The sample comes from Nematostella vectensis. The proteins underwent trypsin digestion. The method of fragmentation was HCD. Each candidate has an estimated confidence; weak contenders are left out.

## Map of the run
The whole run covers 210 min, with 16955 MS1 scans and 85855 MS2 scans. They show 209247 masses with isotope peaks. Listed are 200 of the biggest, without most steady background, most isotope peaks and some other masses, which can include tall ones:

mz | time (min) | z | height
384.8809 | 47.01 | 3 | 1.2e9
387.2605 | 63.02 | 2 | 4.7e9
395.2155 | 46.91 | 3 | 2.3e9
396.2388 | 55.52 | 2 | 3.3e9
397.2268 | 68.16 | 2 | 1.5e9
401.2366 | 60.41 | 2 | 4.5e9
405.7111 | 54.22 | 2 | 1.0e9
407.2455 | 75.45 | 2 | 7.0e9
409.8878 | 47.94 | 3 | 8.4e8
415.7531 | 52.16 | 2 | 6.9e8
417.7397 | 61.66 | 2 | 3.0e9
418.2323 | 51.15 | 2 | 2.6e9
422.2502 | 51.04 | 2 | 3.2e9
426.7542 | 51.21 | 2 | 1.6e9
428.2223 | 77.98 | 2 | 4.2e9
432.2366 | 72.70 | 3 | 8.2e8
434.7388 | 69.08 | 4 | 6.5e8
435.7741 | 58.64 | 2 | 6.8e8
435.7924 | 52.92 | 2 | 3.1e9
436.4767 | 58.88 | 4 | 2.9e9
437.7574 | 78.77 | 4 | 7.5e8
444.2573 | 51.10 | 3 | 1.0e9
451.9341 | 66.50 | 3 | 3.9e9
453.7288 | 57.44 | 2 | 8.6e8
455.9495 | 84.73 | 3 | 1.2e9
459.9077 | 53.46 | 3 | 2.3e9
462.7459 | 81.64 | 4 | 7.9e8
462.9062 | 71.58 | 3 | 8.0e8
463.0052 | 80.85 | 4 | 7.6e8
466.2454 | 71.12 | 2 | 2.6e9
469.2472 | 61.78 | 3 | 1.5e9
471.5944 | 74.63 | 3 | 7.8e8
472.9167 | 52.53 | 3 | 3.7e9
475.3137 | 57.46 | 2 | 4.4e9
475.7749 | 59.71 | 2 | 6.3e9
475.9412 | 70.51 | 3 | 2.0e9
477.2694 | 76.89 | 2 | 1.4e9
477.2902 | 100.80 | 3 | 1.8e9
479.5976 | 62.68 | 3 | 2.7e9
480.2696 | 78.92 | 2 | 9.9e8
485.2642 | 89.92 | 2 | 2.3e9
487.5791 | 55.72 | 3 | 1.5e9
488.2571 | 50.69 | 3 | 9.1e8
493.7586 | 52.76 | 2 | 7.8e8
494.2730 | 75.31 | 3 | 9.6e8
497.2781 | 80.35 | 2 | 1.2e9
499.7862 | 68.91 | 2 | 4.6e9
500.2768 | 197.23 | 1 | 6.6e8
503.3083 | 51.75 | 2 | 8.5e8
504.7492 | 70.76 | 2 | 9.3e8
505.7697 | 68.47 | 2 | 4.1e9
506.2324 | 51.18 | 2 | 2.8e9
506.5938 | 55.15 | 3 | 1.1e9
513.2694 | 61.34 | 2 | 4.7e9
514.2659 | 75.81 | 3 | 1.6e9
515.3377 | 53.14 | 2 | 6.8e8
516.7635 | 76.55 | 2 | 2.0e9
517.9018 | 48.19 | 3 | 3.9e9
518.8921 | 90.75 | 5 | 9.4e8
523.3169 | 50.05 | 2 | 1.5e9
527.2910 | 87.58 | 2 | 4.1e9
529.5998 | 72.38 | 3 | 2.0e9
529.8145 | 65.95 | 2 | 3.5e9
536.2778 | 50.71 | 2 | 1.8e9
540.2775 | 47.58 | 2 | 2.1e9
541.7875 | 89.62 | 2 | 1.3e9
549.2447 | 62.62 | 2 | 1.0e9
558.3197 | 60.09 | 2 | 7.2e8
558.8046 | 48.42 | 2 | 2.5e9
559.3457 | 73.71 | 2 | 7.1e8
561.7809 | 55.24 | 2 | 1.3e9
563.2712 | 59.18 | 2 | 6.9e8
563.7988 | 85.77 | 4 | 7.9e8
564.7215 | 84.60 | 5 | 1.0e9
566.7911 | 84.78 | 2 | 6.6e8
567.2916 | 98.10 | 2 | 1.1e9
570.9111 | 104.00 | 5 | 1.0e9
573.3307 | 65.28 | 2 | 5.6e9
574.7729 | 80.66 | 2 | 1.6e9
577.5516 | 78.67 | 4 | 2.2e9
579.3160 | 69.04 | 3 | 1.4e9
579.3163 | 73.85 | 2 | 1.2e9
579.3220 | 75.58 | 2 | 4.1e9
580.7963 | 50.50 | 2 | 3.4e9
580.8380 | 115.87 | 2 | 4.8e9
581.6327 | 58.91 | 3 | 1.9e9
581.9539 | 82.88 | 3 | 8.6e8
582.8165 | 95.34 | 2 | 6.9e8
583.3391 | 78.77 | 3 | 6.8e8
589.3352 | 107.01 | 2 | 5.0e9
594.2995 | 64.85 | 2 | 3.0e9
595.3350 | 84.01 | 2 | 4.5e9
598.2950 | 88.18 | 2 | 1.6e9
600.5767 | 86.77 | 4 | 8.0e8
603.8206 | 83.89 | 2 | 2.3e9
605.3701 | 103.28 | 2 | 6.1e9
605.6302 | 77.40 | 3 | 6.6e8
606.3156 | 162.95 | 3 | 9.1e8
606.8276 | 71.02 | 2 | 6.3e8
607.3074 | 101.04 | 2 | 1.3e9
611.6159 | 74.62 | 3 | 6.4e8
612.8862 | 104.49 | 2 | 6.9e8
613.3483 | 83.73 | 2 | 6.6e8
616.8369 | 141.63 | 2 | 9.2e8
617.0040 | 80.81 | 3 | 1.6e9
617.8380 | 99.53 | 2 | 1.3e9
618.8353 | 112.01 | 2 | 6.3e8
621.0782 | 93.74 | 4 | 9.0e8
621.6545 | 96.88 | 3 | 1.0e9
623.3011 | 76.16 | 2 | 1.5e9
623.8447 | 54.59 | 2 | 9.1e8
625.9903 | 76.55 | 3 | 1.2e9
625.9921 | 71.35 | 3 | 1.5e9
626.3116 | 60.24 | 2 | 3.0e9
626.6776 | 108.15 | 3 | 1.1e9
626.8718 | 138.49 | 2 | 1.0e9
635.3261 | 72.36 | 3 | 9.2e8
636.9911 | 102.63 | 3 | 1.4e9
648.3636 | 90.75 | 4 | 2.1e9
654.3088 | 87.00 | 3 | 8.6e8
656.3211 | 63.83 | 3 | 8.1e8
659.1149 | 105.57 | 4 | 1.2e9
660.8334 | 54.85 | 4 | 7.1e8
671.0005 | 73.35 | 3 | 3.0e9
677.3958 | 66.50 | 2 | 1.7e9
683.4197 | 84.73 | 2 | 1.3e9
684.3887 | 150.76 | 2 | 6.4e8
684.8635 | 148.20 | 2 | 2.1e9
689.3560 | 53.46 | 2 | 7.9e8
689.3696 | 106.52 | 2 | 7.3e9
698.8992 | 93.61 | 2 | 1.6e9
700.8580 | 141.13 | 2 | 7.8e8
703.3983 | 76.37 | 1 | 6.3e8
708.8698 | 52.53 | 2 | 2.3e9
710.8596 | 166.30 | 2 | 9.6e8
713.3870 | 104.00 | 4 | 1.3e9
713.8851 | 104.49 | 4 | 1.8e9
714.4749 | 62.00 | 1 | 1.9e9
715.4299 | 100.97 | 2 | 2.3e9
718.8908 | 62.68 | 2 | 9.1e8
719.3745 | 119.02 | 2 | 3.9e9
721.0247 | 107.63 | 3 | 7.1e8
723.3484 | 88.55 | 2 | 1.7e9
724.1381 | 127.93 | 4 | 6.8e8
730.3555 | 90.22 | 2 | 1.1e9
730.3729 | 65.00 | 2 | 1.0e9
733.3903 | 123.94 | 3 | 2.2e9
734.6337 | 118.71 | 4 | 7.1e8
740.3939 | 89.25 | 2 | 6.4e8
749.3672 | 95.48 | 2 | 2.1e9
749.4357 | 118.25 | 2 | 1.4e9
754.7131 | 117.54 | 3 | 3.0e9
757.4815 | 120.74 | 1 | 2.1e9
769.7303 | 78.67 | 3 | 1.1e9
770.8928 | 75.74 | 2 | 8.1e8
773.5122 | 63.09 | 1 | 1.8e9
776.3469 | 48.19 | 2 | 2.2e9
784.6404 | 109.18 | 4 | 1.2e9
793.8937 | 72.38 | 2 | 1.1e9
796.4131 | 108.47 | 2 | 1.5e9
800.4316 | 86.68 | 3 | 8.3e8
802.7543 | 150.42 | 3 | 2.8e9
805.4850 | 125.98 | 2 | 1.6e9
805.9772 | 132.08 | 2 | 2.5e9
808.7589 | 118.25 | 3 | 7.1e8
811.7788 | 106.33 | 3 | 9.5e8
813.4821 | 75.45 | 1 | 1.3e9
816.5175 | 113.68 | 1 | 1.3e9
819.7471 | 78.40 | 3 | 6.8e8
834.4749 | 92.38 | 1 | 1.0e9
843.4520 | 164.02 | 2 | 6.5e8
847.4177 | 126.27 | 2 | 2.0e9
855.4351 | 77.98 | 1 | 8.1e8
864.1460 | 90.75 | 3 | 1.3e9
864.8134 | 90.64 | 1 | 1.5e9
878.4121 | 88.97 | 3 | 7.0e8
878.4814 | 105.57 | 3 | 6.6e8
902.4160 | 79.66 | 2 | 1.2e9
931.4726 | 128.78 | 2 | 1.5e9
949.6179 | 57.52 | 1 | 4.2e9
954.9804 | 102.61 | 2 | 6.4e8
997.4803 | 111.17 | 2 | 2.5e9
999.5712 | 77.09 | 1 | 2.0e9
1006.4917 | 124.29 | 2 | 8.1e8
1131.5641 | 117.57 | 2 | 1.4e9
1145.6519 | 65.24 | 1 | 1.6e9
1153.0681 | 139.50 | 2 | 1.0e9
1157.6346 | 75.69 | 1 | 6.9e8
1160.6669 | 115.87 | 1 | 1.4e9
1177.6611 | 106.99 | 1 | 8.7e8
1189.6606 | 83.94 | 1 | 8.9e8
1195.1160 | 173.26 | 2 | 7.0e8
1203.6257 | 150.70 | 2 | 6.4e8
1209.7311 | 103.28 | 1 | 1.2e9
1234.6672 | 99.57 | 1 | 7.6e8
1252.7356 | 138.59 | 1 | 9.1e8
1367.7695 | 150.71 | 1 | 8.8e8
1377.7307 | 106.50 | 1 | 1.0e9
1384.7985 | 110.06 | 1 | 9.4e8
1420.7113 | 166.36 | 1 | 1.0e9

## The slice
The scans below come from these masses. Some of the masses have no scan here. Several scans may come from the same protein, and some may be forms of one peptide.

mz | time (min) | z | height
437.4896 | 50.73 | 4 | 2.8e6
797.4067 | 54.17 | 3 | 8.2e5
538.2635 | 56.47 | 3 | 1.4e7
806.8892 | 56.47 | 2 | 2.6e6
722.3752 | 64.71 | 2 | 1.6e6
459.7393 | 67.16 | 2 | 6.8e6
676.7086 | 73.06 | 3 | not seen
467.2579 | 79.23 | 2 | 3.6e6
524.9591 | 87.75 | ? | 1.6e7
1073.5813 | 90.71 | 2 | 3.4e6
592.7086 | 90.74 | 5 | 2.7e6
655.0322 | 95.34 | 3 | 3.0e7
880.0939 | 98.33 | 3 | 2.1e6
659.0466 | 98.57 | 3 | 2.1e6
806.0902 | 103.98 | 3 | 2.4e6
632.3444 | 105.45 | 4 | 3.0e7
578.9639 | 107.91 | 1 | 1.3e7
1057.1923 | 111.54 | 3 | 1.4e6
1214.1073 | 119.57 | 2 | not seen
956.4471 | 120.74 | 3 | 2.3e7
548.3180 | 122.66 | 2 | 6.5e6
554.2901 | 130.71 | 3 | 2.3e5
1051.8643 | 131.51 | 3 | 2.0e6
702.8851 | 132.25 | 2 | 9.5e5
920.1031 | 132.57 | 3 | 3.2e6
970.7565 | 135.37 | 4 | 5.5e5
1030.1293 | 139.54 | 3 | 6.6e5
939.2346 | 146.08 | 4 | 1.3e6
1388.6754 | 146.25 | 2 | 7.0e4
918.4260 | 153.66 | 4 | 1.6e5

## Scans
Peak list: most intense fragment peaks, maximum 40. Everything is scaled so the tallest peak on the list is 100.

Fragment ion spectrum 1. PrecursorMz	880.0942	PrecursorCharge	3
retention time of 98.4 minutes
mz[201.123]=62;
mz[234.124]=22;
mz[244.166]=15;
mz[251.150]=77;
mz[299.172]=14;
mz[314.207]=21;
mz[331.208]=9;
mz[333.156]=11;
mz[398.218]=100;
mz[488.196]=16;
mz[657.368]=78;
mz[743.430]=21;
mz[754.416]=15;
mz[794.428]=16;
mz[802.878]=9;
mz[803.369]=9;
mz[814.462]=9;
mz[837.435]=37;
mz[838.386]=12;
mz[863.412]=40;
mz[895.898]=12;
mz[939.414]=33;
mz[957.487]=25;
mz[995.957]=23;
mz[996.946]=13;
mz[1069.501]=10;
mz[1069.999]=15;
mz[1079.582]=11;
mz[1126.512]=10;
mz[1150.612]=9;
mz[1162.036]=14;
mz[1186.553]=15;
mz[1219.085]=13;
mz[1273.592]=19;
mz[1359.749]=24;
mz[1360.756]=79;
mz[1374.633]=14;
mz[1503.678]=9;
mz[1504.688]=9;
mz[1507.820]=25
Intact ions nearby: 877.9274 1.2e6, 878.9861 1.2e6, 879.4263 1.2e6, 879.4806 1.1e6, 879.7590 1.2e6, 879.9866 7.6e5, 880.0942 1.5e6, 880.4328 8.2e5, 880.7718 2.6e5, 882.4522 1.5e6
Fragment assignments:
y(3) +GVR 331.21
y(6) +PTQ 657.37
y(7) +H 794.43
y(8) +Y 957.49
y(11) +GGD 1186.55
y(12) +S 1273.59
y(13) +T 1374.63
y(14) +E 1503.68
y(16) 2+ +AT 838.39
y(17) 2+ +D 895.90
y(18) 2+ +S 939.41
y(19) 2+ +L 995.96
y(20) 2+ +F 1069.50
y(21) 2+ +N 1126.51
y(22) 2+ +A 1162.04
b(2) +TV 201.12
b(3) +I 314.21
IAN internal 299.17
ANF internal 333.16
y(20) 2+ iso1 1070.00
y(14) iso1 1504.69
Likeliest peptide: TVIANFLSDATETSGGDYHPTQGVR isolated at M+2
Estimated probability: 0.99
From: Intraflagellar transport protein 22 homolog (NEMVEDRAFT_v1g167835, A7S8S6)

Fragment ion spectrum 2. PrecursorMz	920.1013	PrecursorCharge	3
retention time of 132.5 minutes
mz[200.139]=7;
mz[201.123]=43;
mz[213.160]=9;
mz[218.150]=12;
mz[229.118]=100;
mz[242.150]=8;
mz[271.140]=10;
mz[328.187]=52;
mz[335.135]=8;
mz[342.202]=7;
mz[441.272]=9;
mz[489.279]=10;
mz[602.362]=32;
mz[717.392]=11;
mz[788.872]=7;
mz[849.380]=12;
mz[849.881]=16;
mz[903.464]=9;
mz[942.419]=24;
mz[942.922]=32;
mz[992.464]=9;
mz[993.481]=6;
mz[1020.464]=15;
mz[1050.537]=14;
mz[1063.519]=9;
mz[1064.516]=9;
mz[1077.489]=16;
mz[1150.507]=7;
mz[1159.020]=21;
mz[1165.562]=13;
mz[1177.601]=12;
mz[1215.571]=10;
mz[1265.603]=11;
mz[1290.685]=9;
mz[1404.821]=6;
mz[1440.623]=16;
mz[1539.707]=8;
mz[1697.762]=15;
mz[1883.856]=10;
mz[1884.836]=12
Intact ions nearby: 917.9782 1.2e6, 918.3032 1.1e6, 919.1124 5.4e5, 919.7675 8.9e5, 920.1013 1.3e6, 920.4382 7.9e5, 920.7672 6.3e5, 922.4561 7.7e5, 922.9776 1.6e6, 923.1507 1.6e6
Fragment assignments: -
Likeliest peptide: none found

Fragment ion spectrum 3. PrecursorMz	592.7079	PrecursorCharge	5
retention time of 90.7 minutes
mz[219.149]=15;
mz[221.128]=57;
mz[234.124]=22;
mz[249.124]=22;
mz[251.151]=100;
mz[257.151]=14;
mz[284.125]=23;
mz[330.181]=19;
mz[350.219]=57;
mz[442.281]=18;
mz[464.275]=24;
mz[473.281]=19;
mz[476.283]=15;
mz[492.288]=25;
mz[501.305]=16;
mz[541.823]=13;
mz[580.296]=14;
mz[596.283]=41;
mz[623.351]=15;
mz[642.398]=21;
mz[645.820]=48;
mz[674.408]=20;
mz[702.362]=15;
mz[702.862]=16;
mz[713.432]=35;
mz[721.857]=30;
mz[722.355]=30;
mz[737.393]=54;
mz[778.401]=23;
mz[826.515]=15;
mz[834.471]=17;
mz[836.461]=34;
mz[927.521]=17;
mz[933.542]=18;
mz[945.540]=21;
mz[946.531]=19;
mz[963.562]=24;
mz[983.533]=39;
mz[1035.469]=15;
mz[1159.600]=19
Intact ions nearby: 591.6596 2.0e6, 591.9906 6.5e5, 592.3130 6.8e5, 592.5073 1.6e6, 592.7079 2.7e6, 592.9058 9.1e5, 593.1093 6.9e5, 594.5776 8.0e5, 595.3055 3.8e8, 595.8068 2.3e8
Fragment assignments:
y(8) 1035.47
y(10) 2+ +GV 596.28
y(11) 2+ +V 645.82
y(12) 2+ +L 702.36
b(9) 1159.60
b(9) 2+ 580.30
b(12) 2+ +PGE 721.86
b(13) 2+ +I 778.40
y(12) 2+ iso1 702.86
b(12) 2+ iso1 722.36
Likeliest peptide: FHKEPFPLYPGEILVGVTDEKDYHK isolated at M+1
Estimated probability: 0.90
From: Major vault protein (NEMVEDRAFT_v1g238247, A7RH80)

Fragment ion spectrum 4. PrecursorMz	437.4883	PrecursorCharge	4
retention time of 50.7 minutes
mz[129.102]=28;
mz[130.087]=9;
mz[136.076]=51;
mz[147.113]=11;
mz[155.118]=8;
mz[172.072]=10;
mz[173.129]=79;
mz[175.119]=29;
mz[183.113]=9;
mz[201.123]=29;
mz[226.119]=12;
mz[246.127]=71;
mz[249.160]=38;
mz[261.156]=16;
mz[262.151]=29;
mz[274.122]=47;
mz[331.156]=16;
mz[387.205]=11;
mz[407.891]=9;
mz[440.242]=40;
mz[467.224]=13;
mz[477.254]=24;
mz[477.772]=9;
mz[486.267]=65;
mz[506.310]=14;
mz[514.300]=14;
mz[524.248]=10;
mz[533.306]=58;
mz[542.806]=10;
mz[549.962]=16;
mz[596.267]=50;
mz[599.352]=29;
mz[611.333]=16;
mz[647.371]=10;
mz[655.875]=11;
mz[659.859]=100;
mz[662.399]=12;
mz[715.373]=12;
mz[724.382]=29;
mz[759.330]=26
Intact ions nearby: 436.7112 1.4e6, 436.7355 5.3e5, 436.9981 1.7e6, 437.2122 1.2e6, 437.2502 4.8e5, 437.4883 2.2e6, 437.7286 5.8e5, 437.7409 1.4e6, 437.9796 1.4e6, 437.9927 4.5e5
Fragment assignments:
y(1) +R 175.12
y(4) +FIA 506.31
y(6) +GV 662.40
y(9) 2+ +RHE 542.81
y(10) 2+ +H 611.33
y(10) 3+ 407.89
y(11) 2+ +P 659.86
y(11) 3+ 440.24
y(12) 2+ +E 724.38
y(14) 3+ +SI 549.96
y(12)-H2O 2+ 715.37
Likeliest peptide: VSIEPHRHEGVFIAR
Estimated probability: 0.99
From: rRNA 2'-O-methyltransferase fibrillarin (NEMVEDRAFT_v1g186929, A7S8G2)

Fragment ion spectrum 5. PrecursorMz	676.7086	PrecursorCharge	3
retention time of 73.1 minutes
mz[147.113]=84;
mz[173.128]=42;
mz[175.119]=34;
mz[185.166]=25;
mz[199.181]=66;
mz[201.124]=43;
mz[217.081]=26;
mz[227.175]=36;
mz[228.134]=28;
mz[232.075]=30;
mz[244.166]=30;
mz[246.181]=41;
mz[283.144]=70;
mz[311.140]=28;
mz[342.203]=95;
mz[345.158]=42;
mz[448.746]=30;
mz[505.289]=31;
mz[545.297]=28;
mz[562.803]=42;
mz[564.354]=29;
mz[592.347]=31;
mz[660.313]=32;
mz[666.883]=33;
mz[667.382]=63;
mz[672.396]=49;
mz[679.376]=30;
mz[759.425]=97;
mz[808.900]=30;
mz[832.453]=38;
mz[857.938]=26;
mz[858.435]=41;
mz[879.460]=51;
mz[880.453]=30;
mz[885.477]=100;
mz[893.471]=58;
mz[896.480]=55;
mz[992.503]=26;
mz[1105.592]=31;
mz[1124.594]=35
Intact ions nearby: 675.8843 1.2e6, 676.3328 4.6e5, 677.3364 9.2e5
Fragment assignments:
y(1) +K 147.11
y(7) 832.45
y(15) 2+ 857.94
y(16) 2+ +A 893.47
y(15) 2+ iso1 858.44
Likeliest peptide: LKAEAAQIELQAELESRK isolated at M+1
Estimated probability: 0.60
From: Major vault protein (NEMVEDRAFT_v1g238247, A7RH80), if the peptide is right

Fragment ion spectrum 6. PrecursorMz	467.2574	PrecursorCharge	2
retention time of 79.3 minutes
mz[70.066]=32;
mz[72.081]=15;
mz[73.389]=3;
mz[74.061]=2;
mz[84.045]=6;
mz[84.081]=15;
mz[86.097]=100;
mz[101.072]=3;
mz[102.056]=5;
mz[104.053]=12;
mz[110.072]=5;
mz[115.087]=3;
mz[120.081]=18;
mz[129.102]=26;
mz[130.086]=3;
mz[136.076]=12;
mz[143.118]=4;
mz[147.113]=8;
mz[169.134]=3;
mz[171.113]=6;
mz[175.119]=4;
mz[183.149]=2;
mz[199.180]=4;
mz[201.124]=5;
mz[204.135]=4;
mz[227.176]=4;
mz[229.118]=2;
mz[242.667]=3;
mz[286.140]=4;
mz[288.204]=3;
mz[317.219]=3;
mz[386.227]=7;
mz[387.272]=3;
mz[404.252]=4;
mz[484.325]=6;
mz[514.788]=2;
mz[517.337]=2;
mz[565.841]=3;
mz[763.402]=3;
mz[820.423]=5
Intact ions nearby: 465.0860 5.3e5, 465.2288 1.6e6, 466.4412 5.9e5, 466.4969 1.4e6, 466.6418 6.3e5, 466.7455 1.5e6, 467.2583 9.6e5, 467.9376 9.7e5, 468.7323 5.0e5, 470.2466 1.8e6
Fragment assignments:
y(1) +K 147.11
y(2) +G 204.14
y(3) +L 317.22
y(4) +S 404.25
y(5) +L 517.34
y(7) +DM 763.40
y(8) +G 820.42
b(2) +LG 171.11
b(3) +D 286.14
y(1)-H2O 129.10
y(1)-NH3 130.09
a(2) 143.12
LS internal 201.12
imm. K-NH3 84.08
imm. L/I 86.10
imm. M 104.05
Likeliest peptide: LGDMLSLGK
Estimated probability: 0.99
From: Angiotensin-converting enzyme (NEMVEDRAFT_v1g190941, A7SKY7)

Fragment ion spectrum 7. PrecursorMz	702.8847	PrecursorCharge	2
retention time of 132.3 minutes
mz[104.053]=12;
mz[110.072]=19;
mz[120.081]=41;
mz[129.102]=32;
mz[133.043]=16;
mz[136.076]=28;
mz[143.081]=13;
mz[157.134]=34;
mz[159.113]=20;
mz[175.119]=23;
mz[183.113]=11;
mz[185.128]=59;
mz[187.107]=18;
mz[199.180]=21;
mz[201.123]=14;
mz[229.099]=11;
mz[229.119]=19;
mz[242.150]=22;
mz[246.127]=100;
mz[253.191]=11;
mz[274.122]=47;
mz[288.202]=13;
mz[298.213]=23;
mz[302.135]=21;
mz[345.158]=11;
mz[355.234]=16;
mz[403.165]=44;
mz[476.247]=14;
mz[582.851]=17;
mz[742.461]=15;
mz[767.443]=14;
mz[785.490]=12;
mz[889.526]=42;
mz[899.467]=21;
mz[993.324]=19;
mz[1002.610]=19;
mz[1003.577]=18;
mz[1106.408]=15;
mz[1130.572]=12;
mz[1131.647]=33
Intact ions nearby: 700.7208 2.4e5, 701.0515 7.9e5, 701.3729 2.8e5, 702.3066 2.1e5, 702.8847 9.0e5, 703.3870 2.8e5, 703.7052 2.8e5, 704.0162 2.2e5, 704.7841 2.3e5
Fragment assignments:
y(1) +R 175.12
y(2) +L 288.20
y(7) 742.46
y(8) +F 889.53
y(9) +I 1002.61
y(10) +E 1131.65
b(2) +C(cam)L 274.12
b(3) +E 403.17
a(1) 133.04
a(2) 246.13
imm. F 120.08
Likeliest peptide: C(cam)LEIFNAVLGLR
Estimated probability: 0.99
From: Nucleoporin NUP188 (NEMVEDRAFT_v1g242522, A7S363)

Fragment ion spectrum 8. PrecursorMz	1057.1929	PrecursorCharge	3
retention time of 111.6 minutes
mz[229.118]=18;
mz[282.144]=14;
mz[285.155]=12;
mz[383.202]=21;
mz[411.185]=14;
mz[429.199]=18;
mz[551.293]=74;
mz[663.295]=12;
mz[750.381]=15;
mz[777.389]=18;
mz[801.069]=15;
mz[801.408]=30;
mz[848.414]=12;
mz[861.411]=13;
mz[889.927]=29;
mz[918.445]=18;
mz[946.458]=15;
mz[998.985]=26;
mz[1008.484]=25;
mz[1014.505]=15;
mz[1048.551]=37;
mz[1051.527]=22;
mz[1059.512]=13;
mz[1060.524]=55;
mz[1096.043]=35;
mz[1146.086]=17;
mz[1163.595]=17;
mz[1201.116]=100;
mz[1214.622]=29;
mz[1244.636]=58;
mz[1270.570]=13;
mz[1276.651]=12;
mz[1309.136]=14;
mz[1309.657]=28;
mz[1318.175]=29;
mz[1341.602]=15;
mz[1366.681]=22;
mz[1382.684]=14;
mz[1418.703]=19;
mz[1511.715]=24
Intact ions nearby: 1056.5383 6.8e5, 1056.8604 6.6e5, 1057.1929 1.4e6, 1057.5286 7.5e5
Fragment assignments:
y(3) +HVQ 383.20
y(7) 750.38
y(10) +GLQ 1048.55
y(11) +D 1163.60
y(12) +L 1276.65
b(5) 551.29
b(15) 2+ 889.93
b(16) 2+ +I 946.46
b(18) 2+ +LD 1060.52
b(23) 2+ 1309.14
y(2)-NH3 229.12
y(8)-NH3 861.41
b(18)-H2O 2+ 1051.53
b(21)-NH3 2+ 1201.12
Likeliest peptide: LVSHNASVYRPFYEDILDGLQAQPAHVQ isolated at M+2
Estimated probability: 0.85
From: T-complex protein 11-like protein 1 (NEMVEDRAFT_v1g241427, A7RXT1)

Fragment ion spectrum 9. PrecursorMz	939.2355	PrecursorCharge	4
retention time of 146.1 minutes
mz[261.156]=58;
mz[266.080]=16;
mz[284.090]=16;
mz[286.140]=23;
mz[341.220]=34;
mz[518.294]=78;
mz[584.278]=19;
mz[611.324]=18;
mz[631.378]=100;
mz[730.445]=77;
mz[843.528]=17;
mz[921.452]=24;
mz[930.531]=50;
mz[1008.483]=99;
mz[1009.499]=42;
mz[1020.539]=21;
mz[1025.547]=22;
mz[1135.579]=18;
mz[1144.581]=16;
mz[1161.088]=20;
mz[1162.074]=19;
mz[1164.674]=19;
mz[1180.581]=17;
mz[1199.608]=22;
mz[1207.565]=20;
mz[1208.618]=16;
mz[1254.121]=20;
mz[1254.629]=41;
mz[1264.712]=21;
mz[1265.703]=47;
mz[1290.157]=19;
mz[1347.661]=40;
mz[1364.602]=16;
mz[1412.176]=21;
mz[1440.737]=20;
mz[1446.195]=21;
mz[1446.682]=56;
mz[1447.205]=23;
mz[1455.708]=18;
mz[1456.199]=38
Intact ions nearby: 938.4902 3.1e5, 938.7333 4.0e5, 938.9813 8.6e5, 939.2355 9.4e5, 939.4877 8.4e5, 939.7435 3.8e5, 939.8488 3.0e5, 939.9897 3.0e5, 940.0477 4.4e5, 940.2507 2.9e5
Fragment assignments:
y(2) +NK 261.16
y(5) +SAV 518.29
y(6) +L 631.38
y(7) +V 730.45
y(8) +L 843.53
b(24) 2+ 1254.12
b(28)-H2O 2+ 1446.20
b(28)-NH3 2+ 1446.68
b(24) 2+ iso1 1254.63
Likeliest peptide: GVSSFFLHPGESLEAGVQTAHILEADESLVLSAVNK isolated at M+2
Estimated probability: 0.35
Lower-ranked matches: GVSSFFLHPGESLEAGVQ(deam)TAHILEADESLVLSAVNK isolated at M+1 0.25
The 1 Da shift has two readings: isotope or deamidation.
From: Major vault protein (NEMVEDRAFT_v1g238247, A7RH80), if the peptide is right

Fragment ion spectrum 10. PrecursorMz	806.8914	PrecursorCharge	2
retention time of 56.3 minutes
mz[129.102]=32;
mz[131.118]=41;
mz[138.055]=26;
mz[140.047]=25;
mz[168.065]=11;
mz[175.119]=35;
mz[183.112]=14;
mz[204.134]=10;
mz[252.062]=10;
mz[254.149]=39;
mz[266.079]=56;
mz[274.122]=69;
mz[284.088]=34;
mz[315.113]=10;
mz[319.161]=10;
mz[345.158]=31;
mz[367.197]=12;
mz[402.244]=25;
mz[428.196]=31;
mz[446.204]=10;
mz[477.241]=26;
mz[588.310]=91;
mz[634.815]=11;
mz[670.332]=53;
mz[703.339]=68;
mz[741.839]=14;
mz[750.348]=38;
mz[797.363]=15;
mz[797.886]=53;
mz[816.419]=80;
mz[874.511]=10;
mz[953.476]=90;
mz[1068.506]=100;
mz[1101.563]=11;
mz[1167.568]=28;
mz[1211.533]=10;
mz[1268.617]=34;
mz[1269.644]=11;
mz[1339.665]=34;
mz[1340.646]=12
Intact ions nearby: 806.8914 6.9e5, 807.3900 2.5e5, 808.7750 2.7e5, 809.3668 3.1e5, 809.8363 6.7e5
Fragment assignments:
y(1) +R 175.12
y(3) +VQ 402.24
y(5) +GE 588.31
y(6) +D 703.34
y(7) +I 816.42
y(8) +H 953.48
y(8) 2+ 477.24
y(9) +D 1068.51
y(10) +V 1167.57
y(11) +T 1268.62
y(11) 2+ 634.82
y(12) +A 1339.67
y(12) 2+ 670.33
y(13) 2+ +C(cam) 750.35
b(2) +LC(cam) 274.12
b(3) +A 345.16
b(4) +T 446.20
b(7) +VDH 797.36
b(11) 1211.53
y(13)-NH3 2+ 741.84
b(4)-H2O 428.20
parent-H2O 2+ 797.89
Likeliest peptide: LC(cam)ATVDHIDGEVQR
Estimated probability: 0.99
From: Major vault protein (NEMVEDRAFT_v1g238247, A7RH80)

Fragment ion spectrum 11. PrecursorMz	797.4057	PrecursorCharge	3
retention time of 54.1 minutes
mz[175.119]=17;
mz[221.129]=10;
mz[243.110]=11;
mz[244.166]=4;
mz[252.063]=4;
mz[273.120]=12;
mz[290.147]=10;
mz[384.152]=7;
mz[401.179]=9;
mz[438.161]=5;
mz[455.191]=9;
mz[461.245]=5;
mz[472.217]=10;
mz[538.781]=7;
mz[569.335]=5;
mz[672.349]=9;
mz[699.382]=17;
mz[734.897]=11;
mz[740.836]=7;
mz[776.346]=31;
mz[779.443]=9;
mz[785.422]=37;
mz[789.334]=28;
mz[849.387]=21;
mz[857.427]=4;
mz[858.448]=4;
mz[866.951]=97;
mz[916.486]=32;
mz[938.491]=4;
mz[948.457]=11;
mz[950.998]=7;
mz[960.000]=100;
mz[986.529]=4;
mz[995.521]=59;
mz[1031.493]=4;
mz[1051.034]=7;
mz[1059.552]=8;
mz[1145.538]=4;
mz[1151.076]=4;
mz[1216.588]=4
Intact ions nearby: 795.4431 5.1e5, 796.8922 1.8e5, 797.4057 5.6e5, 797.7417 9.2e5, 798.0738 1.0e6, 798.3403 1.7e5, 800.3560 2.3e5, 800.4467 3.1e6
Fragment assignments:
y(1) +R 175.12
y(13) 2+ 699.38
y(14) 2+ +A 734.90
y(15) 2+ +T 785.42
y(16) 2+ +Y 866.95
y(17) 2+ +V 916.49
y(18) 2+ +S 960.00
y(19) 2+ +A 995.52
y(20) 2+ +Q 1059.55
b(3) +TGN 273.12
b(4) +Q 401.18
b(5) +A 472.22
y(18)-H2O 2+ 951.00
y(20)-NH3 2+ 1051.03
b(4)-NH3 384.15
b(5)-NH3 455.19
NQ internal 243.11
Likeliest peptide: TGNQASVYTASSQSSPVRPTPVR
Estimated probability: 0.90
From: Transcriptional repressor p66 coiled-coil MBD2-interaction domain-containing protein (NEMVEDRAFT_v1g247547, A7SUU6)

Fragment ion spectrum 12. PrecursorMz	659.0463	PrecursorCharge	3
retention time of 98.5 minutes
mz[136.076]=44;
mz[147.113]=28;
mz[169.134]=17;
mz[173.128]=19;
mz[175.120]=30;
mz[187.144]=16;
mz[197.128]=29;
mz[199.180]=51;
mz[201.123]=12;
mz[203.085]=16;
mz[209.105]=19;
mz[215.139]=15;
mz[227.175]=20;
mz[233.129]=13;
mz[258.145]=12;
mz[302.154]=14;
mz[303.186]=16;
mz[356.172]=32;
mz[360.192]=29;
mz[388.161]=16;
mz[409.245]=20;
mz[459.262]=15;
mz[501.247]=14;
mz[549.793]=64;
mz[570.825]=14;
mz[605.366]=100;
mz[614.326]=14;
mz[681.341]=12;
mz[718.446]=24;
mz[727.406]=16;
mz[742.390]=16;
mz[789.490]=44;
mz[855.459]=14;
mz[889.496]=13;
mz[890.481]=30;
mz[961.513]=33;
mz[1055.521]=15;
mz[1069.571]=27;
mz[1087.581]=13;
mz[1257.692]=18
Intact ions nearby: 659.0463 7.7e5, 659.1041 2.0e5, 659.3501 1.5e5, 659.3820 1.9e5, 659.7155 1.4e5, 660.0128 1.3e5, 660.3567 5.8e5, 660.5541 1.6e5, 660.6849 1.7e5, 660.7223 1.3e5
Fragment assignments:
y(1) +K 147.11
y(3) +YV 409.25
y(5) +PV 605.37
y(5) 2+ 303.19
y(6) +I 718.45
y(7) +A 789.49
b(2) +LL 227.18
b(5) +SYH 614.33
b(6) +I 727.41
b(10) 1087.58
b(12) +VA 1257.69
b(4)-H2O 459.26
b(10)-H2O 1069.57
a(2) 199.18
PV-CO internal 169.13
LS-CO internal 173.13
IT-CO internal 187.14
PV internal 197.13
LS internal 201.12
IT internal 215.14
GTV internal 258.15
PVY internal 360.19
SYH internal 388.16
LSYH internal 501.25
imm. Y 136.08
Likeliest peptide: LLSYHITTGTVAIPVYVK
Estimated probability: 0.99
From: MHD domain-containing protein (NEMVEDRAFT_v1g190793, A7SKH6)

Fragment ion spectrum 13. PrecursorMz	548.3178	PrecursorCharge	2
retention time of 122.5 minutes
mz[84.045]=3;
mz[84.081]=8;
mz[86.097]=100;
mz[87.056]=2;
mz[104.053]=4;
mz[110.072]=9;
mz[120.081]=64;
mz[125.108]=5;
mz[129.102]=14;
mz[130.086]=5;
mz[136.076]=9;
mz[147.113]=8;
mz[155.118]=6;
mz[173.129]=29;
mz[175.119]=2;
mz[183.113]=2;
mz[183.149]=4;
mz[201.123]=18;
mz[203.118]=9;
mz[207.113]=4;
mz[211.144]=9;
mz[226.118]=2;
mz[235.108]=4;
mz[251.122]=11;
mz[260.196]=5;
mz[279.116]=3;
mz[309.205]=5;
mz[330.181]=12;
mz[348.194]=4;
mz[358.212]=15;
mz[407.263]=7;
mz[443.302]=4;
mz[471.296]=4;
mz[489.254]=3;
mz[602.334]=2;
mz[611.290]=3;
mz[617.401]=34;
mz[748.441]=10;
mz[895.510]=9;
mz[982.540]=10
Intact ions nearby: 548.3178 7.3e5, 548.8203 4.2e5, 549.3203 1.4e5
Fragment assignments:
y(1) +K 147.11
y(2) +I 260.20
y(3) +F 407.26
y(5) +PL 617.40
y(5) 2+ 309.21
y(6) +M 748.44
y(7) +F 895.51
y(8) +S 982.54
b(2) +LS 201.12
b(3) +F 348.19
y(1)-H2O 129.10
y(1)-NH3 130.09
b(2)-H2O 183.11
b(3)-H2O 330.18
a(2) 173.13
PL-CO internal 183.15
SF-CO internal 207.11
PL internal 211.14
SF internal 235.11
FM-CO internal 251.12
FM internal 279.12
PLF internal 358.21
PLFI internal 471.30
FMPL internal 489.25
imm. K-NH3 84.08
imm. L/I 86.10
imm. M 104.05
imm. F 120.08
Likeliest peptide: LSFMPLFIK
Estimated probability: 0.99
From: Dihydrolipoamide acetyltransferase component of pyruvate dehydrogenase complex (NEMVEDRAFT_v1g90374, A7RQN7)

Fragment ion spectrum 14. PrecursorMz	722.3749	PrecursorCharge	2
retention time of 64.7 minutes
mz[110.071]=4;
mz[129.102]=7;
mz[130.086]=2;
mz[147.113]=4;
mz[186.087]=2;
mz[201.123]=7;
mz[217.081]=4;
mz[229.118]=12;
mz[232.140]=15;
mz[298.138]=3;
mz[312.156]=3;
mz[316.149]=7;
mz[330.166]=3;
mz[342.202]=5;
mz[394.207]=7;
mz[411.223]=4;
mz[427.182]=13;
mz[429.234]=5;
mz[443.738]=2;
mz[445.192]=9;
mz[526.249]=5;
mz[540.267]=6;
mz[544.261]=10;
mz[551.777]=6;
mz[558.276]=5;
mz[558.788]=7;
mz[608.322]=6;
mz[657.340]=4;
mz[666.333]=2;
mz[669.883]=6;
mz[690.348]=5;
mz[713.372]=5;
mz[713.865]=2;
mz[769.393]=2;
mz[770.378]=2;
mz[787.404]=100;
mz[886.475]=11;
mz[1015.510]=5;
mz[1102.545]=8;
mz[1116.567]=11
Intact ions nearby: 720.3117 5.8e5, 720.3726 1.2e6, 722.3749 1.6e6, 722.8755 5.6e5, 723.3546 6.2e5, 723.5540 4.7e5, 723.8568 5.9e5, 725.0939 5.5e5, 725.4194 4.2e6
Fragment assignments:
y(2) +GR 232.14
y(7) 690.35
y(8) +P 787.40
y(8) 2+ 394.21
y(9) +V 886.48
y(9) 2+ 443.74
y(10) +E 1015.51
y(11) +S 1102.55
y(11) 2+ 551.78
y(12) 2+ +L 608.32
b(2) +ID 229.12
b(3) +L 342.20
b(4) +S 429.23
b(5) +E 558.28
b(6) +V 657.34
y(8)-H2O 769.39
y(8)-NH3 770.38
b(4)-H2O 411.22
b(5)-H2O 540.27
a(2) 201.12
parent-H2O 2+ 713.37
parent-NH3 2+ 713.87
SE internal 217.08
DLS-H2O internal 298.14
LSE-H2O internal 312.16
DLS internal 316.15
LSE internal 330.17
DLSE internal 445.19
Likeliest peptide: IDLSEVPGTGKDGR
Estimated probability: 0.99
From: Dihydrolipoamide acetyltransferase component of pyruvate dehydrogenase complex (NEMVEDRAFT_v1g90374, A7RQN7)

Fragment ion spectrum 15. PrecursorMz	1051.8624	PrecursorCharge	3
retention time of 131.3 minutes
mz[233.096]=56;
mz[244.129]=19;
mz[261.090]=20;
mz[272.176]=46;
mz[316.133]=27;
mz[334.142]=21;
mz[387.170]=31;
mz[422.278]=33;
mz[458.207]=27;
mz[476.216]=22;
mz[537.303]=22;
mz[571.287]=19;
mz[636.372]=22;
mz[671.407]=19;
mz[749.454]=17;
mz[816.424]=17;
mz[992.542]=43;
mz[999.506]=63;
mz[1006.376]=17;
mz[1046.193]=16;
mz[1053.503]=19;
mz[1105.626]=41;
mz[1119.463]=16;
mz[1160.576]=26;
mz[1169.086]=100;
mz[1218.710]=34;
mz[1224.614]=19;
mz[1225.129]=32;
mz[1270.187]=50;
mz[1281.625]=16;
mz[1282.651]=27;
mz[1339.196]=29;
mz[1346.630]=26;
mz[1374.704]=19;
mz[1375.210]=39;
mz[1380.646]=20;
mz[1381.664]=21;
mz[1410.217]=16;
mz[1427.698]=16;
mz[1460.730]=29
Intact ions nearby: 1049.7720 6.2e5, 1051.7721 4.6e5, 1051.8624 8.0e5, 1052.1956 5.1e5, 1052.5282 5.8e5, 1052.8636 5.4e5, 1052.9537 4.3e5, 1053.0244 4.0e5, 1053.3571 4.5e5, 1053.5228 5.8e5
Fragment assignments:
y(3) +FKK 422.28
y(4) +D 537.30
y(5) +V 636.37
y(6) +L 749.45
y(8) +NE 992.54
y(9) +L 1105.63
y(10) +L 1218.71
y(19) 2+ 1169.09
y(21) 2+ +NI 1282.65
y(22) 2+ +L 1339.20
y(23) 2+ +A 1374.70
y(24) 2+ +A 1410.22
y(25) 2+ +T 1460.73
b(2) +TM 233.10
b(3) +T 334.14
b(5) +AA 476.22
b(8) +LNI 816.42
y(19)-NH3 2+ 1160.58
b(3)-H2O 316.13
b(4)-H2O 387.17
b(5)-H2O 458.21
b(6)-H2O 571.29
TAA internal 244.13
y(23) 2+ iso1 1375.21
Likeliest peptide: TMTAALNIPHFGYC(cam)DEILLNELVDFKK isolated at M+1
Estimated probability: 0.99
From: Dihydrolipoamide acetyltransferase component of pyruvate dehydrogenase complex (NEMVEDRAFT_v1g90374, A7RQN7)

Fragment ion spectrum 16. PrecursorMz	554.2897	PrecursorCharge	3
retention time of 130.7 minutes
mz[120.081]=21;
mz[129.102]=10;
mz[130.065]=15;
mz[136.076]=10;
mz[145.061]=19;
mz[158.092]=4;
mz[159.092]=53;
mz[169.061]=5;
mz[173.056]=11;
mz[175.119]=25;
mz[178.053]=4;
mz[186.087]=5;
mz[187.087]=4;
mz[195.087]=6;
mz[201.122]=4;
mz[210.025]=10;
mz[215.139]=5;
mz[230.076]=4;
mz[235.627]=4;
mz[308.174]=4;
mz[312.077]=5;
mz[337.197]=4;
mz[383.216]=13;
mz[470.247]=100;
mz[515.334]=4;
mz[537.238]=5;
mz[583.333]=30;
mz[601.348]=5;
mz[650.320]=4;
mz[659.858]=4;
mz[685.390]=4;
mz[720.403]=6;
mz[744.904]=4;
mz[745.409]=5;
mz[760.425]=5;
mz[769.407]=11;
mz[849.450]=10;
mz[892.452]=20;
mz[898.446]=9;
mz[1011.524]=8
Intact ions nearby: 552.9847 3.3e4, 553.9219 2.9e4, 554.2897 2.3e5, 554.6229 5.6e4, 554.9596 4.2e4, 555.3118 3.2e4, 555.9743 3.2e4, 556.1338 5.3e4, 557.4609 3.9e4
Fragment assignments:
y(1) +R 175.12
y(3) +AH 383.22
y(4) +S 470.25
y(4) 2+ 235.63
y(5) +I 583.33
y(6) +W 769.41
y(7) +E 898.45
y(8) +L 1011.52
y(11) 2+ +GHL 659.86
y(13) 2+ +GL 744.90
b(1) +(carb)-E 173.06
b(2) +G 230.08
b(5) +LGH 537.24
b(6) +L 650.32
b(8) +LE 892.45
y(1)-NH3 158.09
b(7)-H2O 745.41
a(1) 145.06
GH internal 195.09
IS internal 201.12
LGH internal 308.17
imm. W 159.09
Likeliest peptide: (carb)-EGLGHLLEWISAHR
Estimated probability: 0.90
From: Decapping nuclease (NEMVEDRAFT_v1g143699, A7T2Z4)

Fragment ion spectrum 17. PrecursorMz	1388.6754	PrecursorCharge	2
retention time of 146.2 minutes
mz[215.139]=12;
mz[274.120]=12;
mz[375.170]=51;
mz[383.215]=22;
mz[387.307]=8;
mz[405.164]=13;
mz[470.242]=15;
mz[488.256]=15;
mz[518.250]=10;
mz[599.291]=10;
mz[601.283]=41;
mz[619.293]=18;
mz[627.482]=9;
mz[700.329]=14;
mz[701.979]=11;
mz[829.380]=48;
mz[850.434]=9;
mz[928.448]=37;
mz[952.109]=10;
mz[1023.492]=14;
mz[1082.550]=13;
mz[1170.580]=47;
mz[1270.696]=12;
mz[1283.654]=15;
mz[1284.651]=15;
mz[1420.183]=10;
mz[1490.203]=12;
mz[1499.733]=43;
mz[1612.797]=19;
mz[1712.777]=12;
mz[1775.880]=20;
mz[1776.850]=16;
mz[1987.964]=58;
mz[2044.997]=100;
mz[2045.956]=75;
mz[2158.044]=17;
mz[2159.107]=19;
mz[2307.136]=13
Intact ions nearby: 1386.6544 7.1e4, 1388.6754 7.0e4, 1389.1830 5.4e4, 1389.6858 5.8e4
Fragment assignments:
y(3) +HAR 383.22
y(5) +TD 599.29
y(6) +T 700.33
y(7) +E 829.38
y(8) +V 928.45
y(10) +LE 1170.58
y(11) +L 1283.65
y(13) +TD 1499.73
y(14) +I 1612.80
y(15) +Y 1775.88
y(17) +PD 1987.96
y(18) +G 2045.00
y(19) +L 2158.04
b(2) +TI 215.14
b(3) +C(cam) 375.17
b(4) +L 488.26
b(5) +M 619.29
b(4)-H2O 470.24
b(5)-H2O 601.28
IC(cam) internal 274.12
C(cam)LM internal 405.16
IC(cam)LM internal 518.25
y(11) iso1 1284.65
Likeliest peptide: TIC(cam)LMLGPDYITDLLEVETTDHAR
Estimated probability: 0.99
From: Major vault protein (NEMVEDRAFT_v1g238247, A7RH80)

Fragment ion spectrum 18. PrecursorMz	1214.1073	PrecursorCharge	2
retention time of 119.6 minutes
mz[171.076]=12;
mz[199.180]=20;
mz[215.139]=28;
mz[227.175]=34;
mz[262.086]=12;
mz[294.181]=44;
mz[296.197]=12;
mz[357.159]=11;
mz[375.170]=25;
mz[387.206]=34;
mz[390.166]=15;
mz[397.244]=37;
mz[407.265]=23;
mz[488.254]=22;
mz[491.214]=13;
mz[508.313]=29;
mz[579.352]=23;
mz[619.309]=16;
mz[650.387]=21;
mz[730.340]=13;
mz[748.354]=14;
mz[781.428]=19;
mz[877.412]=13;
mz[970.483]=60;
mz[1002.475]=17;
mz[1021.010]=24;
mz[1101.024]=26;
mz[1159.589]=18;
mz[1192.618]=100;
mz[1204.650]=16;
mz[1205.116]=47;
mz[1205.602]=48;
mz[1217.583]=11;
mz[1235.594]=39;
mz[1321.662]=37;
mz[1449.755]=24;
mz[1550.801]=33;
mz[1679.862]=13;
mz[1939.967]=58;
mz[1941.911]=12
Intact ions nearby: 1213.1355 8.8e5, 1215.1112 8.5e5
Fragment assignments:
y(2) +FK 294.18
y(3) +L 407.27
y(4) +T 508.31
y(5) +A 579.35
y(6) +A 650.39
y(7) +M 781.43
y(10) +PWQ 1192.62
y(11) +E 1321.66
y(12) +K 1449.76
y(13) +T 1550.80
y(16) +PYE 1939.97
y(16) 2+ 970.48
y(17) 2+ +T 1021.01
y(18) 2+ +C(cam) 1101.02
b(2) +LL 227.18
b(3) +C(cam) 387.21
b(4) +T 488.25
b(7) +PYE 877.41
b(10) +TKE 1235.59
b(10)-H2O 1217.58
b(17)-NH3 2+ 1002.48
a(2) 199.18
parent-NH3 2+ 1205.60
TL internal 215.14
C(cam)T internal 262.09
LC(cam)T-H2O internal 357.16
LC(cam)T internal 375.17
PYE internal 390.17
TPYE internal 491.21
PYETK internal 619.31
PYETKE internal 748.35
Likeliest peptide: LLC(cam)TPYETKEPWQMAATLFK
Estimated probability: 0.99
From: Decapping nuclease (NEMVEDRAFT_v1g143699, A7T2Z4)

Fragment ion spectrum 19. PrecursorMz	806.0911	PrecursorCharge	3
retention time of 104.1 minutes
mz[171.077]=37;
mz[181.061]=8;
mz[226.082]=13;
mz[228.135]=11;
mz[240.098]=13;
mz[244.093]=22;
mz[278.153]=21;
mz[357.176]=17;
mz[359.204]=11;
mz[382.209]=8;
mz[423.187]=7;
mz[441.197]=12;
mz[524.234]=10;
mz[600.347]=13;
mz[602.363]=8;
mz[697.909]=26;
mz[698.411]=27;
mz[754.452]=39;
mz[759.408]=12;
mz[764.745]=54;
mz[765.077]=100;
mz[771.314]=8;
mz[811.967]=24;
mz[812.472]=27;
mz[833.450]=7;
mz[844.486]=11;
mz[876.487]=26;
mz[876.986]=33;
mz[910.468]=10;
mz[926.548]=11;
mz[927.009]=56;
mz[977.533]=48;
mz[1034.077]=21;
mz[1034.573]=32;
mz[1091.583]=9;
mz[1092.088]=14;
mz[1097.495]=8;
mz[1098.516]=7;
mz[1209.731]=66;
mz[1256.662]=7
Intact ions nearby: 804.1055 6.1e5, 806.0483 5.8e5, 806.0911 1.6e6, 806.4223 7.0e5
Fragment assignments: -
Likeliest peptide: no peptide assigned

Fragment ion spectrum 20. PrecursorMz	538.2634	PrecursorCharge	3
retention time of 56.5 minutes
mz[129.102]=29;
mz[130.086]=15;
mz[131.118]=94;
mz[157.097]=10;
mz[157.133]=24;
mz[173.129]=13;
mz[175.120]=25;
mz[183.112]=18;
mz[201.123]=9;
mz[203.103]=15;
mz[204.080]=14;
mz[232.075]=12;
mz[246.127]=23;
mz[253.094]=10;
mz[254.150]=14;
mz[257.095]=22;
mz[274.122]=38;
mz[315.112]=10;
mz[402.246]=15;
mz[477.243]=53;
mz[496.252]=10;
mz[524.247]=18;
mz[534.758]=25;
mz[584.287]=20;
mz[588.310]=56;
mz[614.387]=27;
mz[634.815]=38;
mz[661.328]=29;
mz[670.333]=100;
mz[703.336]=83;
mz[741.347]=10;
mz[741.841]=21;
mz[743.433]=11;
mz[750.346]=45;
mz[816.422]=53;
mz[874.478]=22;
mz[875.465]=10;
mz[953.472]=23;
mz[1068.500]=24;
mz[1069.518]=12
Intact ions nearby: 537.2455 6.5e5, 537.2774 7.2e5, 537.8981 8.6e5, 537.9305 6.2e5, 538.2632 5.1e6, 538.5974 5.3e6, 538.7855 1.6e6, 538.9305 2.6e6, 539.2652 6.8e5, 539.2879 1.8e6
Same neutral mass as scan 10, at another charge and at about the same time. Shared peaks include that scan's y(6), y(7), y(8), y(8) 2+, y(9), y(11) 2+, y(12) 2+ and y(13) 2+.
Fragment assignments:
y(1) +R 175.12
y(3) +VQ 402.25
y(5) +GE 588.31
y(6) +D 703.34
y(7) +I 816.42
y(8) +H 953.47
y(8) 2+ 477.24
y(9) +D 1068.50
y(9) 2+ 534.76
y(10) 2+ +V 584.29
y(11) 2+ +T 634.82
y(12) 2+ +A 670.33
y(13) 2+ +C(cam) 750.35
b(2) +LC(cam) 274.12
y(12)-H2O 2+ 661.33
y(13)-H2O 2+ 741.35
y(13)-NH3 2+ 741.84
a(2) 246.13
TV-CO internal 173.13
TV-H2O internal 183.11
TV internal 201.12
C(cam)A-CO internal 204.08
C(cam)A internal 232.08
DH internal 253.09
Likeliest peptide: LC(cam)ATVDHIDGEVQR
Estimated probability: 0.99
From: Major vault protein (NEMVEDRAFT_v1g238247, A7RH80)

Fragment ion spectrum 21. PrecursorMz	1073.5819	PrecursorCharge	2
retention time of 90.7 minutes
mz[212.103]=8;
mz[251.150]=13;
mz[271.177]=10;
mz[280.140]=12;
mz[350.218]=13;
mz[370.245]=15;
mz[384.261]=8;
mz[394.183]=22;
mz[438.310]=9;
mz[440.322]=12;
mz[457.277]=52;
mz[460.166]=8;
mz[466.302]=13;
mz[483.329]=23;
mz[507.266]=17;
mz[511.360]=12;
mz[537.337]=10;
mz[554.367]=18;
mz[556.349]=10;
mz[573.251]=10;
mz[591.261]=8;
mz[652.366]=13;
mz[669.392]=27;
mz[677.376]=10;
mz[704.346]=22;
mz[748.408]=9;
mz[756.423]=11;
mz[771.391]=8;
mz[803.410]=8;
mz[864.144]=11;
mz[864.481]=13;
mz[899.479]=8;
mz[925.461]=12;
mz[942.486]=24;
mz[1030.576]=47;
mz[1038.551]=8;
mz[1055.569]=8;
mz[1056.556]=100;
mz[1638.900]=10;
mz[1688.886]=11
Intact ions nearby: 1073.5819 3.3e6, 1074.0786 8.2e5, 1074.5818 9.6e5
Fragment assignments:
y(4) 457.28
y(5) +V 556.35
y(16) 1638.90
b(3) +AAH 280.14
b(4) +N 394.18
b(5) +I 507.27
b(7) +GL 677.38
b(8) +A 748.41
b(17) 1688.89
Likeliest peptide: AAHNIGLAMDTPQGLVVPNVK isolated at M+1
Estimated probability: 0.90
From: Dihydrolipoamide acetyltransferase component of pyruvate dehydrogenase complex (NEMVEDRAFT_v1g90374, A7RQN7)

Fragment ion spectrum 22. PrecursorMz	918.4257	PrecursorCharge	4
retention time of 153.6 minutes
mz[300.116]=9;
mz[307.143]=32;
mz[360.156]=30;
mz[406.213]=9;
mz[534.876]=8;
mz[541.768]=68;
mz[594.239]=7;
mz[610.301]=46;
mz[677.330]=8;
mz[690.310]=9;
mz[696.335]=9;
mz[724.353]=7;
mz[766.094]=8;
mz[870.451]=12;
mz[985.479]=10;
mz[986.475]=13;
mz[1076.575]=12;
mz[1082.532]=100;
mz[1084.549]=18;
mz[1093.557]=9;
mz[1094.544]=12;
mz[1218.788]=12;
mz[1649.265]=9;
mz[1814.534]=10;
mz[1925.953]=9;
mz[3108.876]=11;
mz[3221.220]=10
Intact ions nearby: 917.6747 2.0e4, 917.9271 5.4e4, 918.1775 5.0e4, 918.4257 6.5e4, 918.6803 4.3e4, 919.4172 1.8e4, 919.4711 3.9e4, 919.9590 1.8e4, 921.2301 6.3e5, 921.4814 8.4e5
Fragment assignments:
y(2) +C(cam)K 307.14
y(3) +V 406.21
y(5) +GF 610.30
y(7) +FI 870.45
y(8) +D 985.48
y(9) +P 1082.53
y(9) 2+ 541.77
DPS internal 300.12
PDF internal 360.16
PDFIGF internal 677.33
y(8) iso1 986.48
Likeliest peptide: IAMNNYFDVDPSDPEAVKDMFSVPDFIGFVC(cam)K isolated at M+3
Estimated probability: 0.45
Lower-ranked matches: IAMNN(deam)YFDVDPSDPEAVKDMFSVPDFIGFVC(cam)K isolated at M+2 0.05; IAMN(deam)NYFDVDPSDPEAVKDMFSVPDFIGFVC(cam)K isolated at M+2 0.05
The 1 Da shift has two readings: isotope or deamidation.
From: Major vault protein (NEMVEDRAFT_v1g238247, A7RH80), if the peptide is right

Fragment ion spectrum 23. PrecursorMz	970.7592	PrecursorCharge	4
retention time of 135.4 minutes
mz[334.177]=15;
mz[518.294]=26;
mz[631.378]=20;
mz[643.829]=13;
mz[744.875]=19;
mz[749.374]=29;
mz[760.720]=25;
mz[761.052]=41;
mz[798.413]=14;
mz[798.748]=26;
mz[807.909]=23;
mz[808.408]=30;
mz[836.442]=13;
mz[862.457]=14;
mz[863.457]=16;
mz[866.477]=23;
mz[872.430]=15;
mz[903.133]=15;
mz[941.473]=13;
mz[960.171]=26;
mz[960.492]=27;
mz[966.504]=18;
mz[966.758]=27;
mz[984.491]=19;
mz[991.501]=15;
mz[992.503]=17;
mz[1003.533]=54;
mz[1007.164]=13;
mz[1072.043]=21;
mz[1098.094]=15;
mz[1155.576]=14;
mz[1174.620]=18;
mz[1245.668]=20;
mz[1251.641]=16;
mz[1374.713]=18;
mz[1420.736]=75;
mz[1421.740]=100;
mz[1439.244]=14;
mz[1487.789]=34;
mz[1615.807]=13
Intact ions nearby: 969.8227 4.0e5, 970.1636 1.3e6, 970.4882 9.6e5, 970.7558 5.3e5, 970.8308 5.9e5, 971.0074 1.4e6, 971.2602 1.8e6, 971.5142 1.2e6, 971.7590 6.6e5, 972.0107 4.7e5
Fragment assignments:
y(5) 518.29
y(6) +L 631.38
y(11) 1174.62
y(12) +A 1245.67
y(13) +E 1374.71
y(14) +L 1487.79
y(23) 3+ 798.75
y(24) 3+ +L 836.44
y(28) 2+ 1439.24
b(8) 866.48
b(9) +H 1003.53
b(12) 2+ +PGE 643.83
b(15) +SLE 1615.81
b(15) 2+ 808.41
b(17) 2+ +AG 872.43
b(21) 2+ 1072.04
b(22) 3+ +H 760.72
b(23) 3+ +I 798.41
parent-NH3 4+ 966.50
b(22) 3+ iso1 761.05
parent-NH3 4+ iso1 966.76
Likeliest peptide: KGVSSFFLHPGESLEAGVQTAHILEADESLVLSAVNK
Estimated probability: 0.90
From: Major vault protein (NEMVEDRAFT_v1g238247, A7RH80)

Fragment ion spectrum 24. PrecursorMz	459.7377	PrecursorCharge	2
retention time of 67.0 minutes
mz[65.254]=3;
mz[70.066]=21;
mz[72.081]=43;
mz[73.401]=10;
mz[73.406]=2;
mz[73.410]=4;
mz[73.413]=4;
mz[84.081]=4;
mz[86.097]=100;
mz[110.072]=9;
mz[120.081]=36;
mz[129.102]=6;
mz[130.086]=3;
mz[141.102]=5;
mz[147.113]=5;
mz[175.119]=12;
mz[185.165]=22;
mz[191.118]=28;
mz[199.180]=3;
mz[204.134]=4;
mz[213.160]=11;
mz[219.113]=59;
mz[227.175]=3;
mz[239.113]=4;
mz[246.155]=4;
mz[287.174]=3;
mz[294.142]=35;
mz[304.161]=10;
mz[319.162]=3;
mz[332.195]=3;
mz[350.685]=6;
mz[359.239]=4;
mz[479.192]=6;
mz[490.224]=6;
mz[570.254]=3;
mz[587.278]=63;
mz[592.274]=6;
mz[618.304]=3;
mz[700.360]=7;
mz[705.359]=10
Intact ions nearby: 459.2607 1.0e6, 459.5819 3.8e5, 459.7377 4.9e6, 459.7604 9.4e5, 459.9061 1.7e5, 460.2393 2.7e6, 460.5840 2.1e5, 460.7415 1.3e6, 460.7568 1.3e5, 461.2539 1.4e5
Fragment assignments:
y(1) +R 175.12
y(2) +E 304.16
y(4) +GE 490.22
y(5) +P 587.28
y(5) 2+ 294.14
y(6) +L 700.36
y(6) 2+ 350.69
b(2) +FA 219.11
b(3) +L 332.20
y(5)-NH3 570.25
a(2) 191.12
imm. P 70.07
imm. L/I 86.10
imm. F 120.08
Likeliest peptide: FALPGEER
Estimated probability: 0.99
From: Decapping nuclease (NEMVEDRAFT_v1g143699, A7T2Z4)

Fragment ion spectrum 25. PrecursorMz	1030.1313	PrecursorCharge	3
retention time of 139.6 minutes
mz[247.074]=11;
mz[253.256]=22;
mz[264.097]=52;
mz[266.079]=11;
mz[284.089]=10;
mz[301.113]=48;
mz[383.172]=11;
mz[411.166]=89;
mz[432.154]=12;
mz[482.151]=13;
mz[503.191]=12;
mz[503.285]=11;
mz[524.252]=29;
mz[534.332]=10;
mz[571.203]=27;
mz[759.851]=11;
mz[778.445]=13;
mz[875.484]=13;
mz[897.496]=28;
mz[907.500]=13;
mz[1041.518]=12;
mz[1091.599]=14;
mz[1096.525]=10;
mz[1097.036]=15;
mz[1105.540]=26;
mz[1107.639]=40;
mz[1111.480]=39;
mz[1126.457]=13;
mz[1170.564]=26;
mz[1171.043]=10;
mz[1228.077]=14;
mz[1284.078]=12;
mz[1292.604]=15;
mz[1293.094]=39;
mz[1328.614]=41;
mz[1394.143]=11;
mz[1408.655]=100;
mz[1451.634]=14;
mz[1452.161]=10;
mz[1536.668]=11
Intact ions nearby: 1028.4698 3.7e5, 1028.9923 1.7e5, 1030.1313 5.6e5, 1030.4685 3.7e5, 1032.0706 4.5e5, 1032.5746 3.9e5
Fragment assignments:
y(4) 503.29
y(6) +KF 778.45
y(9) +ALE 1091.60
y(20) 2+ 1170.56
y(21) 2+ +D 1228.08
y(22) 2+ +E 1292.60
b(3) +NAD 301.11
b(4) +M 432.15
b(5) +A 503.19
y(19)-NH3 2+ 1096.53
y(22)-NH3 2+ 1284.08
b(3)-NH3 284.09
y(22) 2+ iso1 1293.09
Likeliest peptide: NADMAEDMQTDAIEC(cam)ATQALEKFNIEK isolated at M+2
Estimated probability: 0.75
Lower-ranked matches: NADMAEDMQTDAIEC(cam)ATQ(deam)ALEKFNIEK isolated at M+1 0.10
The 1 Da shift has two readings: isotope or deamidation.
From: Dynein light chain (NEMVEDRAFT_v1g236679, A7RVI5)

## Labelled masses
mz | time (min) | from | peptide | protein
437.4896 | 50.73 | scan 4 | VSIEPHRHEGVFIAR | rRNA 2'-O-methyltransferase fibrillarin (A7S8G2)
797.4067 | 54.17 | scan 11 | TGNQASVYTASSQSSPVRPTPVR | Transcriptional repressor p66 coiled-coil MBD2-interaction domain-containing protein (A7SUU6)
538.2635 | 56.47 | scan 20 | LC(cam)ATVDHIDGEVQR | Major vault protein (A7RH80)
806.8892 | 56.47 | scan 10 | LC(cam)ATVDHIDGEVQR | Major vault protein (A7RH80)
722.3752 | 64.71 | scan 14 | IDLSEVPGTGKDGR | Dihydrolipoamide acetyltransferase component of pyruvate dehydrogenase complex (A7RQN7)
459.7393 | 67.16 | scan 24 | FALPGEER | Decapping nuclease (A7T2Z4)
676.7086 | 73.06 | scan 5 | LKAEAAQIELQAELESRK isolated at M+1 (uncertain) | Major vault protein (A7RH80), if the peptide is right
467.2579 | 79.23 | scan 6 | LGDMLSLGK | Angiotensin-converting enzyme (A7SKY7)
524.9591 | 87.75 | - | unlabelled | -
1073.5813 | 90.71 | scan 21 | AAHNIGLAMDTPQGLVVPNVK isolated at M+1 | Dihydrolipoamide acetyltransferase component of pyruvate dehydrogenase complex (A7RQN7)
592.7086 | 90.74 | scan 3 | FHKEPFPLYPGEILVGVTDEKDYHK isolated at M+1 | Major vault protein (A7RH80)
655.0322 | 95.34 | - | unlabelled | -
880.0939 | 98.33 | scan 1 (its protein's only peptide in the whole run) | TVIANFLSDATETSGGDYHPTQGVR isolated at M+2 | Intraflagellar transport protein 22 homolog (A7S8S6) (rests on one peptide)
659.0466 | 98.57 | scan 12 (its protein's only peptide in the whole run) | LLSYHITTGTVAIPVYVK | MHD domain-containing protein (A7SKH6) (rests on one peptide)
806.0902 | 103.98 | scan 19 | unlabelled | -
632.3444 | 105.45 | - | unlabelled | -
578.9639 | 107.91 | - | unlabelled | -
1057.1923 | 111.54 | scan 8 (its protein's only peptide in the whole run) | LVSHNASVYRPFYEDILDGLQAQPAHVQ isolated at M+2 | T-complex protein 11-like protein 1 (A7RXT1) (rests on one peptide)
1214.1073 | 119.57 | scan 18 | LLC(cam)TPYETKEPWQMAATLFK | Decapping nuclease (A7T2Z4)
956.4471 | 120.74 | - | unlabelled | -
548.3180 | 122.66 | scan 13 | LSFMPLFIK | Dihydrolipoamide acetyltransferase component of pyruvate dehydrogenase complex (A7RQN7)
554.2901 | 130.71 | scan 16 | (carb)-EGLGHLLEWISAHR | Decapping nuclease (A7T2Z4)
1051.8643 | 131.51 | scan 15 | TMTAALNIPHFGYC(cam)DEILLNELVDFKK isolated at M+1 | Dihydrolipoamide acetyltransferase component of pyruvate dehydrogenase complex (A7RQN7)
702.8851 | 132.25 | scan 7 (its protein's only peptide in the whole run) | C(cam)LEIFNAVLGLR | Nucleoporin NUP188 (A7S363) (rests on one peptide)
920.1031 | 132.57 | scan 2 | unlabelled | -
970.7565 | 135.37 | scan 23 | KGVSSFFLHPGESLEAGVQTAHILEADESLVLSAVNK | Major vault protein (A7RH80)
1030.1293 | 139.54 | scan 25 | NADMAEDMQTDAIEC(cam)ATQALEKFNIEK isolated at M+2 (uncertain) | Dynein light chain (A7RVI5)
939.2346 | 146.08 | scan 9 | GVSSFFLHPGESLEAGVQTAHILEADESLVLSAVNK isolated at M+2 (only a guess) | Major vault protein (A7RH80), if the peptide is right
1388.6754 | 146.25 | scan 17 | TIC(cam)LMLGPDYITDLLEVETTDHAR | Major vault protein (A7RH80)
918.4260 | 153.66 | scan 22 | IAMNNYFDVDPSDPEAVKDMFSVPDFIGFVC(cam)K isolated at M+3 (only a guess) | Major vault protein (A7RH80), if the peptide is right

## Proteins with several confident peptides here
- Scans 3, 10, 17, 20 and 23: 4 peptides of Major vault protein (NEMVEDRAFT_v1g238247, A7RH80). These scans cover residues 83-107, 123-136, 315-351 and 592-615 of its 979 residues. Scans 5, 9 and 22 may belong here too.
- Scans 13, 14, 15 and 21: 4 peptides of Dihydrolipoamide acetyltransferase component of pyruvate dehydrogenase complex (NEMVEDRAFT_v1g90374, A7RQN7). These scans cover residues 119-132, 197-223, 236-244 and 271-291 of its 413 residues.
- Scans 16, 18 and 24: 3 peptides of Decapping nuclease (NEMVEDRAFT_v1g143699, A7T2Z4). These scans cover residues 61-74, 77-84 and 114-133 of its 356 residues.